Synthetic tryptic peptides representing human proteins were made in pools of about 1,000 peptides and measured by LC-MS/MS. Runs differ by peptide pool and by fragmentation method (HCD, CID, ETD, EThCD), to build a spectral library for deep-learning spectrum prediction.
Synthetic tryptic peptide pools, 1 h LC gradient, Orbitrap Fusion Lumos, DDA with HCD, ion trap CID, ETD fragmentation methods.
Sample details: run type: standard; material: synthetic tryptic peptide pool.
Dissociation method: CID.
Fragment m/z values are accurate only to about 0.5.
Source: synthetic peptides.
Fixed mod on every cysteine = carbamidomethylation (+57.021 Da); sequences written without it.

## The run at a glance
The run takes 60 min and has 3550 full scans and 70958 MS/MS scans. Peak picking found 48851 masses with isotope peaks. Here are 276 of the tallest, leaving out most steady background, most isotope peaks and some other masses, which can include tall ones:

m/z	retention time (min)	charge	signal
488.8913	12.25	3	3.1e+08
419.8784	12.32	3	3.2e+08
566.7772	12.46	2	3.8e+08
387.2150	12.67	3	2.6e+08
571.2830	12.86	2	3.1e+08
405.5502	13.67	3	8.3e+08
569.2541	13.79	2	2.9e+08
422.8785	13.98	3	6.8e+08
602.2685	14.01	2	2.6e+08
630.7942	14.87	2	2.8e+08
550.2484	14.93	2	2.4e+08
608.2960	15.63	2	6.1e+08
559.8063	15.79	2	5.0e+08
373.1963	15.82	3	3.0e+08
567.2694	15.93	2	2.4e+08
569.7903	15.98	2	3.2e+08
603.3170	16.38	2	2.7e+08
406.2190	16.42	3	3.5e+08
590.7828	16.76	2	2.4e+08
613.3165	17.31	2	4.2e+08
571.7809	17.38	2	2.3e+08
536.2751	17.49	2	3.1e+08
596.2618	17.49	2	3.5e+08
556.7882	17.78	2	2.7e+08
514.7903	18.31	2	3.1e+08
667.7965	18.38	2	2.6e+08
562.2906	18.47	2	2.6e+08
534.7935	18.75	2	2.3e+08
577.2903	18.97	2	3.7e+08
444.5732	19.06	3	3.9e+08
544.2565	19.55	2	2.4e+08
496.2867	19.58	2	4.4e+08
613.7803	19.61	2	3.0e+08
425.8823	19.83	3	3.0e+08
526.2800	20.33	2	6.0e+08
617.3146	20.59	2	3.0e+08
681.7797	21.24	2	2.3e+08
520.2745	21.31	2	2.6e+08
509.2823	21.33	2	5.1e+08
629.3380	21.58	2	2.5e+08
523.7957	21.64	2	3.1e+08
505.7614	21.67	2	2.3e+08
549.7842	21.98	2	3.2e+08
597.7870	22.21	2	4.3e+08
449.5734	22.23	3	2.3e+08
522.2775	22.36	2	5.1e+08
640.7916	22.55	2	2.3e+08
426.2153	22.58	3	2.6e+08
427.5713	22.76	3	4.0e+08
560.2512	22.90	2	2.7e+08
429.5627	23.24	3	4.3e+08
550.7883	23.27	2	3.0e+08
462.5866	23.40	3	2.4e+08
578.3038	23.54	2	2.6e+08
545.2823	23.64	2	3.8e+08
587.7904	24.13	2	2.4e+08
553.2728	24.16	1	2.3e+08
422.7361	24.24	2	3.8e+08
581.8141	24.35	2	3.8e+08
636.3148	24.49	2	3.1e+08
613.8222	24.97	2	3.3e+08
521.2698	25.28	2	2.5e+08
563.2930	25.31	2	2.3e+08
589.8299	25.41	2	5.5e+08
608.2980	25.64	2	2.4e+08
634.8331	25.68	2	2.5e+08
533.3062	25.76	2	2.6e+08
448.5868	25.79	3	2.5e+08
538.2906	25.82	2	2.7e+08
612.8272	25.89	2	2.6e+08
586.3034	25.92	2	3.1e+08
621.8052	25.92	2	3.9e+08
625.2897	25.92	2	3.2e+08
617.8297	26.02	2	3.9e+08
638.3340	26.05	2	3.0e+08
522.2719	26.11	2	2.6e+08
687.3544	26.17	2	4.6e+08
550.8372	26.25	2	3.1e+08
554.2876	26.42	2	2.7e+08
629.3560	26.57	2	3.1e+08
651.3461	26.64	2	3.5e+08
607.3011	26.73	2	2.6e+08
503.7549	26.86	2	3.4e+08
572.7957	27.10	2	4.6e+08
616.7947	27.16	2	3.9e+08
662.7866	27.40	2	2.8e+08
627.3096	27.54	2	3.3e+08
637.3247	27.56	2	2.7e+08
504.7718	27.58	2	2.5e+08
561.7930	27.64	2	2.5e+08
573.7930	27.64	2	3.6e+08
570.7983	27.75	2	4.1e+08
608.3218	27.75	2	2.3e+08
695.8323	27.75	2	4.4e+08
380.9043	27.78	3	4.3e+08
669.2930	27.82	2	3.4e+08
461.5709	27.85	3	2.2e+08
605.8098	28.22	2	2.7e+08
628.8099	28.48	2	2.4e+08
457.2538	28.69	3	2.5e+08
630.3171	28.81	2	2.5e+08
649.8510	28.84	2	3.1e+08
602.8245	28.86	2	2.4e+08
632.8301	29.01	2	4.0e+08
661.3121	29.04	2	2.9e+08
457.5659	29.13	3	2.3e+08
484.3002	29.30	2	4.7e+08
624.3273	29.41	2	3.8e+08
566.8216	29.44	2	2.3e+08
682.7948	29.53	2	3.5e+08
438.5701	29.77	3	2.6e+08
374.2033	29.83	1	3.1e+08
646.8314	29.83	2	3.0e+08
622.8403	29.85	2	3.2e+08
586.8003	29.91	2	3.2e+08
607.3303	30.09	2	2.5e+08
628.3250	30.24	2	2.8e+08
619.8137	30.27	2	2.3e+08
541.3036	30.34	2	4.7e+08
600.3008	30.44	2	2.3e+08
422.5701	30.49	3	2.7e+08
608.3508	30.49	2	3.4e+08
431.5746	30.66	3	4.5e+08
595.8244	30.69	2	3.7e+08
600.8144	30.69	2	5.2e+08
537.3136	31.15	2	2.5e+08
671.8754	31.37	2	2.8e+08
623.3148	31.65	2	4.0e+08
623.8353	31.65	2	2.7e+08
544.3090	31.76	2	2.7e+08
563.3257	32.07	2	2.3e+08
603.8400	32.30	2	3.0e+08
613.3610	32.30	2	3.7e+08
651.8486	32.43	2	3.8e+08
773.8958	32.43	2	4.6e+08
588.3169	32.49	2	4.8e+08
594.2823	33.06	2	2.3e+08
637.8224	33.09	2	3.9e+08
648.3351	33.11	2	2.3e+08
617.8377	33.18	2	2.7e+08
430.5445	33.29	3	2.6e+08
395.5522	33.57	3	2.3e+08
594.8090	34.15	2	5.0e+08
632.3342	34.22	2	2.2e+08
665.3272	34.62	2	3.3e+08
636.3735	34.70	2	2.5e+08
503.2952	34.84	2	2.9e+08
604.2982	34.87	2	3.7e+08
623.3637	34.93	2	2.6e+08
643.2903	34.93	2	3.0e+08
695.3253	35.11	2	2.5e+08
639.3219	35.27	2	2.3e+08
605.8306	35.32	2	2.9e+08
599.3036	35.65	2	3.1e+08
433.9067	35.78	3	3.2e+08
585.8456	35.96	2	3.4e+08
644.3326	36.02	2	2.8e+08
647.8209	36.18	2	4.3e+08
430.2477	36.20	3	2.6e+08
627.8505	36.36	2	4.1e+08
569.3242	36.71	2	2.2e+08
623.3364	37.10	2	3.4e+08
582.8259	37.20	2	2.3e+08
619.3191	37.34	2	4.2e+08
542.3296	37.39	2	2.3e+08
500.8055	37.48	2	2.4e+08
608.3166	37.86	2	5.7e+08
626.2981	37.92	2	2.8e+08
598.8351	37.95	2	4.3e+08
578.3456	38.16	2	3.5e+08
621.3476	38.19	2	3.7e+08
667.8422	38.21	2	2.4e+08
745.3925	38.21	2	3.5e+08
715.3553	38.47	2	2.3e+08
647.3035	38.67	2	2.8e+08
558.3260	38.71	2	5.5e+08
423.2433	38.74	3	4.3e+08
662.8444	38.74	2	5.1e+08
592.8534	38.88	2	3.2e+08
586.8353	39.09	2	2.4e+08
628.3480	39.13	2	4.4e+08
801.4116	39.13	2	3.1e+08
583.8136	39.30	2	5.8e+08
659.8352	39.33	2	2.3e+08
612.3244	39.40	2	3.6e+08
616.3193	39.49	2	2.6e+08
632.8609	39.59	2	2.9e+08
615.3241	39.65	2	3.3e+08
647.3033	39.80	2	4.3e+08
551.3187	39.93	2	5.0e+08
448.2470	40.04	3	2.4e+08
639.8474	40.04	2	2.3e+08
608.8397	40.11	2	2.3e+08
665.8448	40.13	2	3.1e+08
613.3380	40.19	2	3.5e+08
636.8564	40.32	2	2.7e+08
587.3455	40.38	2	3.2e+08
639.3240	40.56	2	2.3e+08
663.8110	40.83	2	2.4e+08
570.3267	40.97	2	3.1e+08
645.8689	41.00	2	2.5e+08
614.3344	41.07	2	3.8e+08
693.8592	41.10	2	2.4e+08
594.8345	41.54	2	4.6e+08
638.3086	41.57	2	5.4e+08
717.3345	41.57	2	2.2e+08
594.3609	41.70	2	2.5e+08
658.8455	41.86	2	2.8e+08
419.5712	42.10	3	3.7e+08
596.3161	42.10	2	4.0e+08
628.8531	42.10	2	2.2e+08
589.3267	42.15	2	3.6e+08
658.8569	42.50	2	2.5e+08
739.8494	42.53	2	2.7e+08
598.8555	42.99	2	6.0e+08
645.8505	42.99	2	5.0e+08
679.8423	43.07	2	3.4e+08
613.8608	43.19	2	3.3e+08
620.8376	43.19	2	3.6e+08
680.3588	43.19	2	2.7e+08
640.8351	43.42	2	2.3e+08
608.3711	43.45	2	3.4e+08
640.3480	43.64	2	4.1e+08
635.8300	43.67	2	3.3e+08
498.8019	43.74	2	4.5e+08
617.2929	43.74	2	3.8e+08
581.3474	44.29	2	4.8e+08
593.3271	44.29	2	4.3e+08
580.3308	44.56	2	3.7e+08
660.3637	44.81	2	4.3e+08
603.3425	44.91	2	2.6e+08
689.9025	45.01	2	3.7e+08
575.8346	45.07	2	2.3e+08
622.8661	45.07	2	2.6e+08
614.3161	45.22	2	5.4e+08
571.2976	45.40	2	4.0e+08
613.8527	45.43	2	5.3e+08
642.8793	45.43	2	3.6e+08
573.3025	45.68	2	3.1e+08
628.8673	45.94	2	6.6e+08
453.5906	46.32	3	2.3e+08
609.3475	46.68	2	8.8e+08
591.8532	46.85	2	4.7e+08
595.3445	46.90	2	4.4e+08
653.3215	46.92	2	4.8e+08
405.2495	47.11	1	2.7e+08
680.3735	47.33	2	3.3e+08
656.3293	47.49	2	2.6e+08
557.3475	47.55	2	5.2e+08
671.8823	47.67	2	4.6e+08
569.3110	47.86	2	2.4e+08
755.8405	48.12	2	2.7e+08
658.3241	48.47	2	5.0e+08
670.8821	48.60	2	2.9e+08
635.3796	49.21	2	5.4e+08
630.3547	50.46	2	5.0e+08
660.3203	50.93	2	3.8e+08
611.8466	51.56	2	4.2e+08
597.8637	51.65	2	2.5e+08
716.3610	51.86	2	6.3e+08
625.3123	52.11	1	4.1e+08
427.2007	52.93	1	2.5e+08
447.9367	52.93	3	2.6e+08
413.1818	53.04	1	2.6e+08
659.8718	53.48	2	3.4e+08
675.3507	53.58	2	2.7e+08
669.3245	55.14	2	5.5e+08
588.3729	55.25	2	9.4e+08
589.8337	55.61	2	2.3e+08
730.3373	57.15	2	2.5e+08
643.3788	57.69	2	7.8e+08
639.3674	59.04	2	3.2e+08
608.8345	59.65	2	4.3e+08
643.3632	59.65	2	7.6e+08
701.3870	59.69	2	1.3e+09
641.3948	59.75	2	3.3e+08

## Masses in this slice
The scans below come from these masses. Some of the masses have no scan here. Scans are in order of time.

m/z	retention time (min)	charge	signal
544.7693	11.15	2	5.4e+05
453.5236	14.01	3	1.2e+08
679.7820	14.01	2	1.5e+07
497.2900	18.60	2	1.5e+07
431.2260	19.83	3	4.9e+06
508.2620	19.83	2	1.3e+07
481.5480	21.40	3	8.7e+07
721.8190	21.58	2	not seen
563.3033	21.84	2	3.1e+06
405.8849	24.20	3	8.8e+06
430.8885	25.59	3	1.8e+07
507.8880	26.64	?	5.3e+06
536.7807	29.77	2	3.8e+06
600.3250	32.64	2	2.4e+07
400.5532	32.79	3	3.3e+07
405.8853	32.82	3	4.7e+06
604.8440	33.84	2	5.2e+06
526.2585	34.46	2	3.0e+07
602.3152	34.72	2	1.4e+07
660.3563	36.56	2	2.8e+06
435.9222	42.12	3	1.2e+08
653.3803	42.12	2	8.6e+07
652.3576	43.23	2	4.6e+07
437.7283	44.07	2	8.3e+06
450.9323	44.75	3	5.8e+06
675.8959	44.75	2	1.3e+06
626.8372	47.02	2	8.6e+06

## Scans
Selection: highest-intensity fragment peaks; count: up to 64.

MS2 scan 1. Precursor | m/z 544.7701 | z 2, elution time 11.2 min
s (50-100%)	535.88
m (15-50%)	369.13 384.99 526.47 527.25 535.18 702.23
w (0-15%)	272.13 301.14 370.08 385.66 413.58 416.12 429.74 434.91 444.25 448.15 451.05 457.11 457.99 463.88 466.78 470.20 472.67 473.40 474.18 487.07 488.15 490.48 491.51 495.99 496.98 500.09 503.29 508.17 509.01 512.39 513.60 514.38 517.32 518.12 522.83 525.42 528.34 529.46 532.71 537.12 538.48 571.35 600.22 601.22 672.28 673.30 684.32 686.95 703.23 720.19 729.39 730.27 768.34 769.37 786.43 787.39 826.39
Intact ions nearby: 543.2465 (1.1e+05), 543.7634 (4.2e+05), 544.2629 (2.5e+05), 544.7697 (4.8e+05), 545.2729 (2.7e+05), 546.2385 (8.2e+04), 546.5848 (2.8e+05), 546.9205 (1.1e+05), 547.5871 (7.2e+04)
Matches: {"GSGTGGTTTPPR": 0.99}
Fragment assignments:
272.13 y2
369.13 y3
370.08 y3 isotope
470.20 y4
472.67 y10^2+
500.09 b7-H2O
535.88 precursor-H2O^2+
571.35 y5
601.22 b8-H2O
672.28 y6
673.30 y6 isotope
702.23 b9-H2O
703.23 b9-H2O isotope
720.19 b9
729.39 y7
730.27 y7 isotope
768.34 y8-H2O
786.43 y8
787.39 y8 isotope

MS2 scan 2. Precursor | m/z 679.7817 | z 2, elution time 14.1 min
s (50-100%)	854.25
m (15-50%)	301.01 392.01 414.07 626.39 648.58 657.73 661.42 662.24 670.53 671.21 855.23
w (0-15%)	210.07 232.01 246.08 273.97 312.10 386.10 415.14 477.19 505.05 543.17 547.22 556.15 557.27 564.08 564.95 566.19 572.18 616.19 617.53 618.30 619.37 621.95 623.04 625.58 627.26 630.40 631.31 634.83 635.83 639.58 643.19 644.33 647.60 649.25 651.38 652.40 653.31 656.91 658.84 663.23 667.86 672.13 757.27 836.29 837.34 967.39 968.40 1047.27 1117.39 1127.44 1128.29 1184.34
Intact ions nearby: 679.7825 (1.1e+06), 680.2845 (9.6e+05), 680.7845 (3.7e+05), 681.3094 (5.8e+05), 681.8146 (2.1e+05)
Matches: {"ACCIPSNEDHR": 0.99}
Fragment assignments:
232.01 b2
312.10 y2
392.01 b3
477.19 a4
505.05 b4
556.15 y4
644.33 y10^2+
670.53 precursor-H2O^2+
757.27 y6
836.29 y7-H2O
854.25 y7
855.23 y7 isotope
967.39 y8
968.40 y8 isotope
1047.27 b9
1127.44 y9
1128.29 y9 isotope
1184.34 b10

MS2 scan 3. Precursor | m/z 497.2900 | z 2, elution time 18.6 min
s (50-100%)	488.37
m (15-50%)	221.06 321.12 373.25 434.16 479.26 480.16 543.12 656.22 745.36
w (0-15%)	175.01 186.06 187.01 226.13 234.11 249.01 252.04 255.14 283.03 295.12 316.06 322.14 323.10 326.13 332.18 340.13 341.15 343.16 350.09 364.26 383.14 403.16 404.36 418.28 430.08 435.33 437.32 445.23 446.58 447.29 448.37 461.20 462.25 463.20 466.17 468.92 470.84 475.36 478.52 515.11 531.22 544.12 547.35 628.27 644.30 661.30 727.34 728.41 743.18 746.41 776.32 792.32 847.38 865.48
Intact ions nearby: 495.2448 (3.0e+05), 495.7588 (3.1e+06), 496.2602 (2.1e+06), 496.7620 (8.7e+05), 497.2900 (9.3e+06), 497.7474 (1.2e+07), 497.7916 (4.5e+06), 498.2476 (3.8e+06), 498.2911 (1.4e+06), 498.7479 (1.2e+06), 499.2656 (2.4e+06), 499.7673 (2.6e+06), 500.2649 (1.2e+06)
Matches: {"TFTLKGQAK": 0.99}
Fragment assignments:
221.06 a2
249.01 b2
323.10 y6^2+
350.09 b3
373.25 y7^2+
403.16 y4
445.23 b4-H2O
463.20 b4
488.37 precursor-H2O^2+
531.22 y5
644.30 y6
727.34 y7-H2O
728.41 y7-NH3
745.36 y7
746.41 y7 isotope
776.32 b7
847.38 b8

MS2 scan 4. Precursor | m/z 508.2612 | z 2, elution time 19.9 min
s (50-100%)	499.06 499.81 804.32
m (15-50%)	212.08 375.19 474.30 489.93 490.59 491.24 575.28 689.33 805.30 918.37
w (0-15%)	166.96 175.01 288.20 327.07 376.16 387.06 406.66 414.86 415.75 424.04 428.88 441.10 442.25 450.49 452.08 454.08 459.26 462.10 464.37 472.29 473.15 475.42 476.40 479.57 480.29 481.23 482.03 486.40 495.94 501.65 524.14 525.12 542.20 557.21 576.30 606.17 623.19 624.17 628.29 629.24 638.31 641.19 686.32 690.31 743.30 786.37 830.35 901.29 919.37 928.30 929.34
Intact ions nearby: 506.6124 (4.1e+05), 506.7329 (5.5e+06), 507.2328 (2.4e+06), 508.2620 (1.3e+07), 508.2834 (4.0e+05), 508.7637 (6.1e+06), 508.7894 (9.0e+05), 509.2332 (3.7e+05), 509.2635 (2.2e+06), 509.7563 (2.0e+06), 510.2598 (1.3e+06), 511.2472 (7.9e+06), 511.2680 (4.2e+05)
Matches: {"PNDNTVSLR": 0.99}
Fragment assignments:
175.01 y1
212.08 b2
327.07 b3
375.19 y3
376.16 y3 isotope
424.04 b4-NH3
441.10 b4
474.30 y4
475.42 y4 isotope
499.06 precursor-H2O^2+
524.14 b5-H2O
525.12 b5-NH3
542.20 b5
557.21 y5-H2O
575.28 y5
576.30 y5 isotope
623.19 b6-H2O
624.17 b6-NH3
641.19 b6
689.33 y6
690.31 y6 isotope
786.37 y7-H2O
804.32 y7
805.30 y7 isotope
918.37 y8
919.37 y8 isotope

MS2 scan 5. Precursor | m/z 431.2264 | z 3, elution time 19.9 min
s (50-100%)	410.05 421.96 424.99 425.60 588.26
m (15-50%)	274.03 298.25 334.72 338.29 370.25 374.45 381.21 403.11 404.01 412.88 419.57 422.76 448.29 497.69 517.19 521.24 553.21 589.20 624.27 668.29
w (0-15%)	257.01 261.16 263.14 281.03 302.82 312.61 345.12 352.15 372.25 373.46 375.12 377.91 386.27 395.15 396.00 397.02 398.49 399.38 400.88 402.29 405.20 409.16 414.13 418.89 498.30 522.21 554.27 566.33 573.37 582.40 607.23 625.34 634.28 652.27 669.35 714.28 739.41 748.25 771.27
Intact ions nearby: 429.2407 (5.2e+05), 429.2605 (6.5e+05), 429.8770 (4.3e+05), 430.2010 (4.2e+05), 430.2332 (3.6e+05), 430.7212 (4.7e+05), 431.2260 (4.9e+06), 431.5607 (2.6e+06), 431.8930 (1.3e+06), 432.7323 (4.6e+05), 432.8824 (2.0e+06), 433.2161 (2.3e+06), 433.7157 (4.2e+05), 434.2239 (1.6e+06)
Matches: {"HVCGVAFVM(ox)KK": 0.95}
Fragment assignments:
312.61 b6^2+
334.72 y5^2+
370.25 y6^2+
386.27 b7^2+
397.02 b3
448.29 y8^2+
521.24 y4
522.21 y4 isotope
553.21 b5
554.27 b5 isotope
573.37 b10^2+
624.27 b6
625.34 b6 isotope
668.29 y5
669.35 y5 isotope
739.41 y6
771.27 b7

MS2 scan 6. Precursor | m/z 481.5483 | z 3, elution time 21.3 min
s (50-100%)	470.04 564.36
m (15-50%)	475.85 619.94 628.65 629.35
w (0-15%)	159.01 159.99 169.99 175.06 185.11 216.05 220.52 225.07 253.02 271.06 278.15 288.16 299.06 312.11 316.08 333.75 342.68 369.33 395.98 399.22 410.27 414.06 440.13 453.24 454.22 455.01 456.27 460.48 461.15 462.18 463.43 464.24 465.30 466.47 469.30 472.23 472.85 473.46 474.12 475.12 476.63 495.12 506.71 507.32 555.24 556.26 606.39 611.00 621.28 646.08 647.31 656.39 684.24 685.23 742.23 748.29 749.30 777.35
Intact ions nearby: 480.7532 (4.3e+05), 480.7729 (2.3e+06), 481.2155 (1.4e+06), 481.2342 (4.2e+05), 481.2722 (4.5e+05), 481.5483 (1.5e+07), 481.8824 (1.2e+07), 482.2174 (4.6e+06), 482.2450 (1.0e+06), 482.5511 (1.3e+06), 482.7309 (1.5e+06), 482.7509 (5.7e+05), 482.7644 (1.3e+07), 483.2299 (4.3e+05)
Matches: {"WEDTNIEDQHR": 0.99}
Fragment assignments:
312.11 y2
316.08 b2
342.68 y5^2+
399.22 y6^2+
440.13 y3
456.27 y7^2+
475.85 precursor-H2O^3+
506.71 y8^2+
555.24 y4
556.26 y4 isotope
564.36 y9^2+
619.94 y10-H2O^2+
628.65 y10^2+
646.08 b5
684.24 y5
685.23 y5 isotope

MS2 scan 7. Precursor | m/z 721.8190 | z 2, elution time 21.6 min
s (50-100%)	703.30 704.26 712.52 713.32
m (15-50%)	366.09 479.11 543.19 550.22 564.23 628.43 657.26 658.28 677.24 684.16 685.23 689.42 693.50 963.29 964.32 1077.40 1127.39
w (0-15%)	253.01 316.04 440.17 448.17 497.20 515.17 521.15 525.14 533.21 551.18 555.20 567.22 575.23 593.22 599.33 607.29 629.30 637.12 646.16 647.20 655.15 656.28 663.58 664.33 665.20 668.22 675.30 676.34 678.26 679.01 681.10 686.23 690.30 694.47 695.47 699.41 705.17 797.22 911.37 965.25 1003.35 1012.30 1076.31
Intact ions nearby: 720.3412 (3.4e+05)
The same neutral mass as scan 6, at another charge and at about the same time. Shared peaks include scan 6's b2, b5, y3, y4, y5 and y9^2+.
Matches: {"WEDTNIEDQHR": 0.99}
Fragment assignments:
316.04 b2
440.17 y3
515.17 b4-NH3
555.20 y4
564.23 y9^2+
646.16 b5
684.16 y5
685.23 y5 isotope
712.52 precursor-H2O^2+
797.22 y6
911.37 y7
1003.35 b8
1012.30 y8
1127.39 y9

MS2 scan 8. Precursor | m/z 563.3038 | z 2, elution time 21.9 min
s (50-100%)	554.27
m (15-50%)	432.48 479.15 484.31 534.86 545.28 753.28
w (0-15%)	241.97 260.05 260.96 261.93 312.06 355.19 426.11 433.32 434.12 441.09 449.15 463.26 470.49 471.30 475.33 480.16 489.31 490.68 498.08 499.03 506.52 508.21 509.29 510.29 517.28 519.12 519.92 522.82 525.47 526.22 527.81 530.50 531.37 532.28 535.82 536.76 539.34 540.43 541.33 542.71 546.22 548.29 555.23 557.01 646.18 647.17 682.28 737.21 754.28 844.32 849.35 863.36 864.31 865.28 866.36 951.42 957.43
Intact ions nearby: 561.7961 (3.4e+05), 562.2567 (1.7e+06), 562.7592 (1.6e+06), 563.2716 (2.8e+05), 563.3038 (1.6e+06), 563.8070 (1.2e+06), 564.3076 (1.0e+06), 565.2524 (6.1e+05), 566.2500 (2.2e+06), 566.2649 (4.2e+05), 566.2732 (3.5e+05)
Matches: {"SATIAQIEHR": 0.99}
Fragment assignments:
241.97 b3-H2O
260.05 b3
312.06 y2
355.19 b4-H2O
426.11 b5-H2O
441.09 y3
484.31 y8^2+
682.28 y5
753.28 y6
754.28 y6 isotope
849.35 y7-NH3
866.36 y7
951.42 b9

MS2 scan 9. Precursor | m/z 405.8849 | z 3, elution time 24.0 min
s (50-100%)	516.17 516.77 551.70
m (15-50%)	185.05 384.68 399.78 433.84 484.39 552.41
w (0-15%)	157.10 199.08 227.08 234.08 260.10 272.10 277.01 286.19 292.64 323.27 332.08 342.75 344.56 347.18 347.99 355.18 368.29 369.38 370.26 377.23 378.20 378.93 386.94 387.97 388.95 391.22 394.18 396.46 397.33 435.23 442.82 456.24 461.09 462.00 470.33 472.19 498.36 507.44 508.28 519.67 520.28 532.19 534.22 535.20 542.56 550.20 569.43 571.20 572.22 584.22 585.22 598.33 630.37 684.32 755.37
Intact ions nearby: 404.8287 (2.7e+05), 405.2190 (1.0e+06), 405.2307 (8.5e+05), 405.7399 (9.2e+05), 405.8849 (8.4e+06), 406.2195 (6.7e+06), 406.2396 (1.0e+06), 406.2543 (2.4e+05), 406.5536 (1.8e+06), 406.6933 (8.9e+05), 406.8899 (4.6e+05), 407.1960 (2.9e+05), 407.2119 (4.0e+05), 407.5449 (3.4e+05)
Matches: {"LAM(ox)EALSHLSK": 0.99}
Fragment assignments:
157.10 a2
185.05 b2
234.08 y2
332.08 b3
347.18 y3
378.20 y7^2+
433.84 y8-H2O^2+
442.82 y8^2+
461.09 b4
484.39 y4
507.44 y9-H2O^2+
516.17 y9^2+
532.19 b5
551.70 y10^2+
571.20 y5
572.22 y5 isotope
684.32 y6
755.37 y7

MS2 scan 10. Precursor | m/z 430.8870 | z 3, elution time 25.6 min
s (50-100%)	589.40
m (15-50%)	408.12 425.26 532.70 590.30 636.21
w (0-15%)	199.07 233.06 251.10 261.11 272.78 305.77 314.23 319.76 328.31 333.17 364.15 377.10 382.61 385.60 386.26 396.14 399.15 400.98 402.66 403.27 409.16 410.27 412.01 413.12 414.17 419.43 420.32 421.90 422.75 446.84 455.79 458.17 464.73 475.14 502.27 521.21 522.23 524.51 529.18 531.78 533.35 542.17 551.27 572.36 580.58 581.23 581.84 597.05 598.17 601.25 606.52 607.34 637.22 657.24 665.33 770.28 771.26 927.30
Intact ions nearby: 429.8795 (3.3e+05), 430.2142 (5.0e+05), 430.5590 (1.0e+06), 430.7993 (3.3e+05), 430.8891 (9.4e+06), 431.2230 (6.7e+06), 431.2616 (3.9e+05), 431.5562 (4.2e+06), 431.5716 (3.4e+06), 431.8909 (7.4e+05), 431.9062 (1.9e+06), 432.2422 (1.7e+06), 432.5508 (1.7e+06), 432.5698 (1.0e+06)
Matches: {"ILHYQDLCTK": 0.99}
Fragment assignments:
199.07 a2
364.15 b3
382.61 y6^2+
385.60 b6^2+
408.12 y3
409.16 y3 isotope
521.21 y4
532.70 y8^2+
589.40 y9^2+
636.21 y5
637.22 y5 isotope
770.28 b6
771.26 b6 isotope
927.30 y7

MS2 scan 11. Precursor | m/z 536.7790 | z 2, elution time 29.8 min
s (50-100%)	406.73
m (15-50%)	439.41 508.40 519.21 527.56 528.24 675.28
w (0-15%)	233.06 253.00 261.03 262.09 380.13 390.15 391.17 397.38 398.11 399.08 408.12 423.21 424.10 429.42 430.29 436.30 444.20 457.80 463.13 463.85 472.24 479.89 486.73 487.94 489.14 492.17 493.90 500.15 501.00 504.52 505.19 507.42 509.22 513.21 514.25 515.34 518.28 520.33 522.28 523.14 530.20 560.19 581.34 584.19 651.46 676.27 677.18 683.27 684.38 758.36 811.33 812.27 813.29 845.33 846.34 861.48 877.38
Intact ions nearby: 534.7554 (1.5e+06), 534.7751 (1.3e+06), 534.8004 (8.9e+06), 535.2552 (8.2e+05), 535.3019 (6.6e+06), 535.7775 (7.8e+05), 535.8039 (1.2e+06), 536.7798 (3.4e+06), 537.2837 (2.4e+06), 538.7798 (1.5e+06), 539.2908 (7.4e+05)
Matches: {"FLHDAVQSR": 0.99}
Fragment assignments:
233.06 a2
261.03 b2
262.09 y2
380.13 b3-H2O
390.15 y3
398.11 b3
399.08 b3 isotope
406.73 y7^2+
513.21 b4
527.56 precursor-H2O^2+
560.19 y5
584.19 b5
675.28 y6
676.27 y6 isotope
683.27 b6
684.38 b6 isotope
811.33 b7
812.27 y7
813.29 y7 isotope

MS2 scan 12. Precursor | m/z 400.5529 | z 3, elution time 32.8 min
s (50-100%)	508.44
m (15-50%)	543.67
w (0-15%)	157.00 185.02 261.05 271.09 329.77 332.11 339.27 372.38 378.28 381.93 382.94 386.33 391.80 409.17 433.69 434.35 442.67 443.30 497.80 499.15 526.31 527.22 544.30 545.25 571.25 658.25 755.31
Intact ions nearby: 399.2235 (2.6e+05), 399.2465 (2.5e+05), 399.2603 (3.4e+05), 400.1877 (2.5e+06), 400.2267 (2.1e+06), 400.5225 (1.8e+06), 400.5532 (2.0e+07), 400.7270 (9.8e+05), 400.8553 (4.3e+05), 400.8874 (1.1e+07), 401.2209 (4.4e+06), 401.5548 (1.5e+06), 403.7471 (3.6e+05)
Against scan 9, the neutral mass is about 16.00 Da lighter. Recurring here: scan 9's b2, y5, y7, y7^2+ and y8^2+. Moved by the same mass, divided by the ion's charge: that scan's y9^2+ to 508.44, y10^2+ to 543.67.
Matches: {"LAMEALSHLSK": 0.99}
Fragment assignments:
157.00 a2
185.02 b2
339.27 y9^3+
378.28 y7^2+
433.69 y8-H2O^2+
442.67 y8^2+
508.44 y9^2+
543.67 y10^2+
571.25 y5
755.31 y7

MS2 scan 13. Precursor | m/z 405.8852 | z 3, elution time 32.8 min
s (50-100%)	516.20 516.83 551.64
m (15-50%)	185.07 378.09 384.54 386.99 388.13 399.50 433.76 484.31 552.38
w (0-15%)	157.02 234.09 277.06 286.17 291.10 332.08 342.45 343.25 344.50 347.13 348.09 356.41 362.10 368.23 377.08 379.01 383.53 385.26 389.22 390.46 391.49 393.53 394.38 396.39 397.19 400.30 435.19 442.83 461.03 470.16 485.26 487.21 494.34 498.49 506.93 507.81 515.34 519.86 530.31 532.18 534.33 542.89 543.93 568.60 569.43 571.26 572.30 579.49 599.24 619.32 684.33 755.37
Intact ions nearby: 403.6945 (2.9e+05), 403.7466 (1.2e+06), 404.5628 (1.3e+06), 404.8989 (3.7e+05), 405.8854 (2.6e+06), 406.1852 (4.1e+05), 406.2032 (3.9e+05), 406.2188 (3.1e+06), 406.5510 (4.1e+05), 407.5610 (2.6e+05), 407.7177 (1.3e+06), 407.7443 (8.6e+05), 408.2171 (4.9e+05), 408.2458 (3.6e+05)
Same precursor as scan 9, but 9 min later. The peaks in common include scan 9's y4, y5, y6, y7, y7^2+, y8^2+, y9^2+ and y10^2+.
Matches: {"LAM(ox)EALSHLSK": 0.99}
Fragment assignments:
157.02 a2
185.07 b2
234.09 y2
286.17 y5^2+
332.08 b3
347.13 y3
368.23 y10^3+
378.09 y7^2+
433.76 y8-H2O^2+
435.19 b8^2+
442.83 y8^2+
461.03 b4
484.31 y4
485.26 y4 isotope
516.20 y9^2+
532.18 b5
542.89 y10-H2O^2+
551.64 y10^2+
571.26 y5
572.30 y5 isotope
684.33 y6
755.37 y7

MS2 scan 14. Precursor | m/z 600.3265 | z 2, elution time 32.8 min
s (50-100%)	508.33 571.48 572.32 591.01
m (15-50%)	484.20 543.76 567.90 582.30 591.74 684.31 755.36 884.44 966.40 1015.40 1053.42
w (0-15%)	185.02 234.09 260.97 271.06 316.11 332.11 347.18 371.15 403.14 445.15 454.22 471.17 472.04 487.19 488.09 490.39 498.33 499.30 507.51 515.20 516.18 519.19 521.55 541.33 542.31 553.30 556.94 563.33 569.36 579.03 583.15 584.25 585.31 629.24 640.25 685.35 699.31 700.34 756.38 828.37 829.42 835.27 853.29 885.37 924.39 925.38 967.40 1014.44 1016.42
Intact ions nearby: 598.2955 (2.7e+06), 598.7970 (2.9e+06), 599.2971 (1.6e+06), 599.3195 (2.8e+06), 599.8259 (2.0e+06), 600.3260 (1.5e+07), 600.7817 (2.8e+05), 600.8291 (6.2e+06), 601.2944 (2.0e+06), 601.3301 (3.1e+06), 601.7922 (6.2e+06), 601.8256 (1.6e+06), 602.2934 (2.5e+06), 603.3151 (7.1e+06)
Same neutral mass as scan 12, at another charge and at about the same time. Recurring here: that scan's b2, y5, y7, y9^2+ and y10^2+.
Matches: {"LAMEALSHLSK": 0.99}
Fragment assignments:
185.02 b2
234.09 y2
316.11 b3
347.18 y3
445.15 b4
484.20 y4
499.30 y9-H2O^2+
508.33 y9^2+
516.18 b5
543.76 y10^2+
553.30 y5-H2O
571.48 y5
591.01 precursor-H2O^2+
629.24 b6
684.31 y6
685.35 y6 isotope
755.36 y7
756.38 y7 isotope
835.27 b8-H2O
853.29 b8
884.44 y8
885.37 y8 isotope
966.40 b9
967.40 b9 isotope
1015.40 y9
1016.42 y9 isotope
1053.42 b10

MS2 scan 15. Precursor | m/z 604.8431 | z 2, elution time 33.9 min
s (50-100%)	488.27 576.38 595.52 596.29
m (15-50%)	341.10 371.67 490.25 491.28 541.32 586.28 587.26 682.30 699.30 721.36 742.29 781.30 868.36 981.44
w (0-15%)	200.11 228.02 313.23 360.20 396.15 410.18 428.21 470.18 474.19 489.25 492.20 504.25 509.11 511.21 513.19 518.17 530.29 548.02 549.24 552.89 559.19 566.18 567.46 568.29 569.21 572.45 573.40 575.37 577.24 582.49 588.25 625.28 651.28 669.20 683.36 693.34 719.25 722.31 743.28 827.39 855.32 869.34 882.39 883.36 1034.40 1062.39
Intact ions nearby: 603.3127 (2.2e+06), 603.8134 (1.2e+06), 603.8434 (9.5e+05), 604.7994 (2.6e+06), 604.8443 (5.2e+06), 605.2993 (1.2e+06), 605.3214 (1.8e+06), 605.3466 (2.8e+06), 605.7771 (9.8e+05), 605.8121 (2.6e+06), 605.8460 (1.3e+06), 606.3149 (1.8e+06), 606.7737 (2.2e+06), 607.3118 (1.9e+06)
Matches: {"NLLSVGHPPFK": 0.99}
Fragment assignments:
200.11 a2
228.02 b2
341.10 b3
410.18 b4-H2O
428.21 b4
470.18 y4-H2O
488.27 y4
489.25 y4 isotope
548.02 y10^2+
566.18 b6-H2O
595.52 precursor-H2O^2+
625.28 y5
682.30 y6
683.36 y6 isotope
693.34 a7
721.36 b7
722.31 b7 isotope
781.30 y7
868.36 y8
869.34 y8 isotope
981.44 y9
1062.39 b10

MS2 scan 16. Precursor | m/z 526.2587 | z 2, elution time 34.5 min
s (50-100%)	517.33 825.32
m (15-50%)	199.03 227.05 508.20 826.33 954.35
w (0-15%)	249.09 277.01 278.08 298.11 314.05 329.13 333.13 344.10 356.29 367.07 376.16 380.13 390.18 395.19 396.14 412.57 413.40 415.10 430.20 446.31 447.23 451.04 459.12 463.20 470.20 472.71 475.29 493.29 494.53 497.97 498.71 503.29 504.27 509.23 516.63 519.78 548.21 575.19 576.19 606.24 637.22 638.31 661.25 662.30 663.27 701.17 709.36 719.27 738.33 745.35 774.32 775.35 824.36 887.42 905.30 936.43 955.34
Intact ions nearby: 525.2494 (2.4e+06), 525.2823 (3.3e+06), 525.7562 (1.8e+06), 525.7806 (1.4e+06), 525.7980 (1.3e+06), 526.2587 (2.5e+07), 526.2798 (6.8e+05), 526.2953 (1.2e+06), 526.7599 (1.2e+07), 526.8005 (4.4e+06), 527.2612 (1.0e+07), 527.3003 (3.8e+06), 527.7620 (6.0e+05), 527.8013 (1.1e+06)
Matches: {"PESYELWK": 0.99}
Fragment assignments:
199.03 a2
227.05 b2
314.05 b3
333.13 y2
446.31 y3
447.23 y3 isotope
459.12 b4-H2O
517.33 precursor-H2O^2+
575.19 y4
576.19 y4 isotope
606.24 b5
701.17 b6-H2O
719.27 b6
738.33 y5
825.32 y6
826.33 y6 isotope
887.42 b7-H2O
905.30 b7
936.43 y7-H2O
954.35 y7
955.34 y7 isotope

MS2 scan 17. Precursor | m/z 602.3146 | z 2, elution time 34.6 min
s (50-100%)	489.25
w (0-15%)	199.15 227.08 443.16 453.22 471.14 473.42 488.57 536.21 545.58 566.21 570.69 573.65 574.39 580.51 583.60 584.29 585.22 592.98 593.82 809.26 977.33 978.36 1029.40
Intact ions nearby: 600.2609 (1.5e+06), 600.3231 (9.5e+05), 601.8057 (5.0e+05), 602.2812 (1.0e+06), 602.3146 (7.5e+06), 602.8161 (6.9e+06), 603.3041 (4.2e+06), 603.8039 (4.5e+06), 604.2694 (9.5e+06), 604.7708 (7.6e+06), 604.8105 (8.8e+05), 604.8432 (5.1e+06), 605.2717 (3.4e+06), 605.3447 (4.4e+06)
Matches: {"ILPACLDM(ox)VR": 0.99}
Fragment assignments:
227.08 b2
489.25 y8^2+
977.33 y8
978.36 y8 isotope
1029.40 b9

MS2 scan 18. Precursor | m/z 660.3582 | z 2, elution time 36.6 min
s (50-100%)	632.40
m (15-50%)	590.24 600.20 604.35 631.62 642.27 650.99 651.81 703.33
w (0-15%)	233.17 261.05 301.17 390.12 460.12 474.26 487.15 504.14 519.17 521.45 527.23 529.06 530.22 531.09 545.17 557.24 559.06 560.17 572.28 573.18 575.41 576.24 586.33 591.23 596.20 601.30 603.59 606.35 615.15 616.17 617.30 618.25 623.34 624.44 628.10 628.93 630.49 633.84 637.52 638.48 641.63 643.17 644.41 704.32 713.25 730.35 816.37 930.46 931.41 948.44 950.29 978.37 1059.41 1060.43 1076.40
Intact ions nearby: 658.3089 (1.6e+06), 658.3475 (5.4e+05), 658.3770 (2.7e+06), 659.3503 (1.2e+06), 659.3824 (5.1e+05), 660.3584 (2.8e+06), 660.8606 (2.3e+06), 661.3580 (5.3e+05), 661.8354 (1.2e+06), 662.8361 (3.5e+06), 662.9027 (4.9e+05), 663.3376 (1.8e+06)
Matches: {"FIENLIAM(ox)QPK": 0.99}
Fragment assignments:
233.17 a2
261.05 b2
390.12 b3
487.15 b4-NH3
504.14 b4
519.17 y4
530.22 y9^2+
572.28 y5-H2O
573.18 y5-NH3
590.24 y5
591.23 y5 isotope
600.20 b5-NH3
601.30 b5-NH3 isotope
617.30 b5
618.25 b5 isotope
650.99 precursor-H2O^2+
703.33 y6
704.32 y6 isotope
713.25 b6-NH3
730.35 b6
816.37 y7
930.46 y8
948.44 b8
1059.41 y9 or b9-NH3
1076.40 b9

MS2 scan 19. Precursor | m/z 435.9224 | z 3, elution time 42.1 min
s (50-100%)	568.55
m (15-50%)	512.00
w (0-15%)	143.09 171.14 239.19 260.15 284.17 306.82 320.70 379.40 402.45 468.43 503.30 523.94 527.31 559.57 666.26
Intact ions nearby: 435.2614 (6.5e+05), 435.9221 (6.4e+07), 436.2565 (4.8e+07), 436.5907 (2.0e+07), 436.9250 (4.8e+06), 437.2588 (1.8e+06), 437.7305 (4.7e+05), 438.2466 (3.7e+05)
Matches: {"GLISRIYNELK": 0.99}
Fragment assignments:
143.09 a2
171.14 b2
260.15 y2
284.17 b3
379.40 y9^3+
503.30 y4
512.00 y8^2+
527.31 b5
568.55 y9^2+
666.26 y5

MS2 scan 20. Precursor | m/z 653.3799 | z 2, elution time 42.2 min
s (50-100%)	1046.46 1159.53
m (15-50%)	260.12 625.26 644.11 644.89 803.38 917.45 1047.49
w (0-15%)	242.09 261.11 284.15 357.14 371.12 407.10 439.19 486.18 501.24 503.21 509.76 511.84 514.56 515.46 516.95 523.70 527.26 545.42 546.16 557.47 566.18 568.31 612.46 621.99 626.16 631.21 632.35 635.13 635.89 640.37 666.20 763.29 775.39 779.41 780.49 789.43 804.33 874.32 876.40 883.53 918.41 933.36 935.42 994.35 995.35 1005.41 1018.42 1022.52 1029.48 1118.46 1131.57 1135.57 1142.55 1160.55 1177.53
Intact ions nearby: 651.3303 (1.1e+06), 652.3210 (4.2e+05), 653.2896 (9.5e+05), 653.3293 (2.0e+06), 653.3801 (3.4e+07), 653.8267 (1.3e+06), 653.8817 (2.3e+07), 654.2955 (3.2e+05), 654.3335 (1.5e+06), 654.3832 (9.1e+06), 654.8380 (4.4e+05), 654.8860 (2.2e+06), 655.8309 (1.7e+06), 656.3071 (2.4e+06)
Same neutral mass as scan 19, at another charge and at about the same time. Shared peaks include scan 19's b3, b5, y2, y4, y5, y8^2+ and y9^2+.
Matches: {"GLISRIYNELK": 0.99}
Fragment assignments:
242.09 y2-H2O
260.12 y2
284.15 b3
486.18 y4-NH3
503.21 y4
511.84 y8^2+
527.26 b5
568.31 y9^2+
625.26 y10^2+
640.37 b6
644.11 precursor-H2O^2+
666.20 y5
779.41 y6
780.49 y6 isotope
803.38 b7
804.33 b7 isotope
917.45 b8
1005.41 y8-NH3
1022.52 y8
1029.48 b9-NH3
1046.46 b9
1047.49 b9 isotope
1131.57 a10
1135.57 y9
1142.55 b10-NH3
1159.53 b10
1160.55 b10 isotope

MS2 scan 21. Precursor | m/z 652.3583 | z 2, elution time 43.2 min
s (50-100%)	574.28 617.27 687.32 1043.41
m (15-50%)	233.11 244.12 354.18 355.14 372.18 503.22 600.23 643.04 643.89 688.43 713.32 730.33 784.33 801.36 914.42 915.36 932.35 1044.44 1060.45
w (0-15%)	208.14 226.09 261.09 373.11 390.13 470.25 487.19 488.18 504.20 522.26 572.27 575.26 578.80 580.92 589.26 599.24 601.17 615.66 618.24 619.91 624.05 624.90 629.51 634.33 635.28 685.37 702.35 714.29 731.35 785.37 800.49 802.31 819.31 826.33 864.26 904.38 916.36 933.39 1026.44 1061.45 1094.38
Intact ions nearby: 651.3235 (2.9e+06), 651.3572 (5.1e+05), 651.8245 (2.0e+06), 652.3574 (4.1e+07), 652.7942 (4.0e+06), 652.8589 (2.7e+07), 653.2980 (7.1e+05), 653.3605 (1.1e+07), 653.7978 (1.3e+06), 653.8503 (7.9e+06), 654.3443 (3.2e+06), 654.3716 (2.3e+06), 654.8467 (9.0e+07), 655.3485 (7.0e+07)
Relative to scan 18, the neutral mass is about 16.00 Da lighter. The peaks in common include scan 18's b2, b3, b4, b5 and b6. Shifted by that mass: that scan's b8 to 932.35, b9 to 1060.45, y4 to 503.22, y5 to 574.28, y6 to 687.32.
Matches: {"FIENLIAMQPK": 0.99}
Fragment assignments:
226.09 y2-H2O
233.11 a2
244.12 y2
261.09 b2
354.18 y3-H2O
355.14 y3-NH3
372.18 y3
390.13 b3
487.19 b4-NH3
503.22 y4
504.20 b4
522.26 y9^2+
574.28 y5
575.26 y5 isotope
578.80 y10^2+
589.26 a5
599.24 b5-H2O
600.23 b5-NH3
601.17 b5-NH3 isotope
617.27 b5
618.24 b5 isotope
687.32 y6
688.43 y6 isotope
702.35 a6
713.32 b6-NH3
714.29 b6-NH3 isotope
730.33 b6
731.35 b6 isotope
784.33 b7-NH3
785.37 b7-NH3 isotope
800.49 y7
801.36 b7
802.31 b7 isotope
914.42 y8
915.36 b8-NH3
916.36 b8-NH3 isotope
932.35 b8
933.39 b8 isotope
1026.44 y9-NH3
1043.41 y9
1044.44 y9 isotope
1060.45 b9
1061.45 b9 isotope

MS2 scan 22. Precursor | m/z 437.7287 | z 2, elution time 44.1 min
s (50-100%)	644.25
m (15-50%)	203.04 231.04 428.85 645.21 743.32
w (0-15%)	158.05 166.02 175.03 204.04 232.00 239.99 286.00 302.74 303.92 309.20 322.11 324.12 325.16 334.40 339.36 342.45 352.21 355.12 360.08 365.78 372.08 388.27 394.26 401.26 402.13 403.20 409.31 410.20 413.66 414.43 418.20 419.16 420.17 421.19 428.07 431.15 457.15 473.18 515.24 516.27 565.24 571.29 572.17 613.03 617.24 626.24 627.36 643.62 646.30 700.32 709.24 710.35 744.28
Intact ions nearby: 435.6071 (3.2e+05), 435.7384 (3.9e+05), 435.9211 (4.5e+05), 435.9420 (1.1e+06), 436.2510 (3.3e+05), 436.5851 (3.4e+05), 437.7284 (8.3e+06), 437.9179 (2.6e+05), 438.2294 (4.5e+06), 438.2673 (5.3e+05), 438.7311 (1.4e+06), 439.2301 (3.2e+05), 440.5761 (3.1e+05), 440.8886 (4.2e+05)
Matches: {"MVELVHF": 0.99}
Fragment assignments:
203.04 a2
231.04 b2
360.08 b3
402.13 y3
403.20 y3 isotope
428.85 precursor-H2O^2+
473.18 b4
515.24 y4
516.27 y4 isotope
626.24 y5-H2O
627.36 y5-H2O isotope
644.25 y5
645.21 y5 isotope
709.24 b6
710.35 b6 isotope
743.32 y6
744.28 y6 isotope

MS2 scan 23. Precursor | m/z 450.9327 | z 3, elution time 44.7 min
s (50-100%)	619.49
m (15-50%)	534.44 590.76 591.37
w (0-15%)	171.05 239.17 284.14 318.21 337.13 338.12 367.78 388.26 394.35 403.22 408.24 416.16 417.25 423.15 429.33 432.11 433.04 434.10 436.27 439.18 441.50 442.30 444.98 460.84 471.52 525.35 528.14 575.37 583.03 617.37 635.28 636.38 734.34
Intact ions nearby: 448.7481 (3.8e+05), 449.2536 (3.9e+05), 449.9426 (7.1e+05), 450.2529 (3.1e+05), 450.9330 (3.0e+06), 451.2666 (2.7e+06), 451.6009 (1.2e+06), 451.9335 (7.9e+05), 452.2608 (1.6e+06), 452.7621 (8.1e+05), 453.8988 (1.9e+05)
Matches: {"LGIFSVVSCLKK": 0.99}
Fragment assignments:
171.05 b2
394.35 y10^3+
460.84 y8^2+
534.44 y9^2+
590.76 y10^2+
619.49 y11^2+
635.28 y5
636.38 y5 isotope

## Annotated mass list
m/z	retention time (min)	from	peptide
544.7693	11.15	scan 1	GSGTGGTTTPPR
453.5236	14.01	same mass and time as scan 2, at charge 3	ACCIPSNEDHR
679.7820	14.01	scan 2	ACCIPSNEDHR
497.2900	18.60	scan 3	TFTLKGQAK
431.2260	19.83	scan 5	HVCGVAFVM(ox)KK
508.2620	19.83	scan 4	PNDNTVSLR
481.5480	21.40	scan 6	WEDTNIEDQHR
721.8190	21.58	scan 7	WEDTNIEDQHR
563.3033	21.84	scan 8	SATIAQIEHR
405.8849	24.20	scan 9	LAM(ox)EALSHLSK
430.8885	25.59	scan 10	ILHYQDLCTK
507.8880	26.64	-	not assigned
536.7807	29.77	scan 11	FLHDAVQSR
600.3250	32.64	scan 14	LAMEALSHLSK
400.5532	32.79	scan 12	LAMEALSHLSK
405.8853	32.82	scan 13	LAM(ox)EALSHLSK
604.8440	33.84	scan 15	NLLSVGHPPFK
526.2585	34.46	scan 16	PESYELWK
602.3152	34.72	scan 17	ILPACLDM(ox)VR
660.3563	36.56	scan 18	FIENLIAM(ox)QPK
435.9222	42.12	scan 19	GLISRIYNELK
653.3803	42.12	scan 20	GLISRIYNELK
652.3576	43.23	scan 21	FIENLIAMQPK
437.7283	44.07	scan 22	MVELVHF
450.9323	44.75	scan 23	LGIFSVVSCLKK
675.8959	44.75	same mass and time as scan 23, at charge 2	LGIFSVVSCLKK
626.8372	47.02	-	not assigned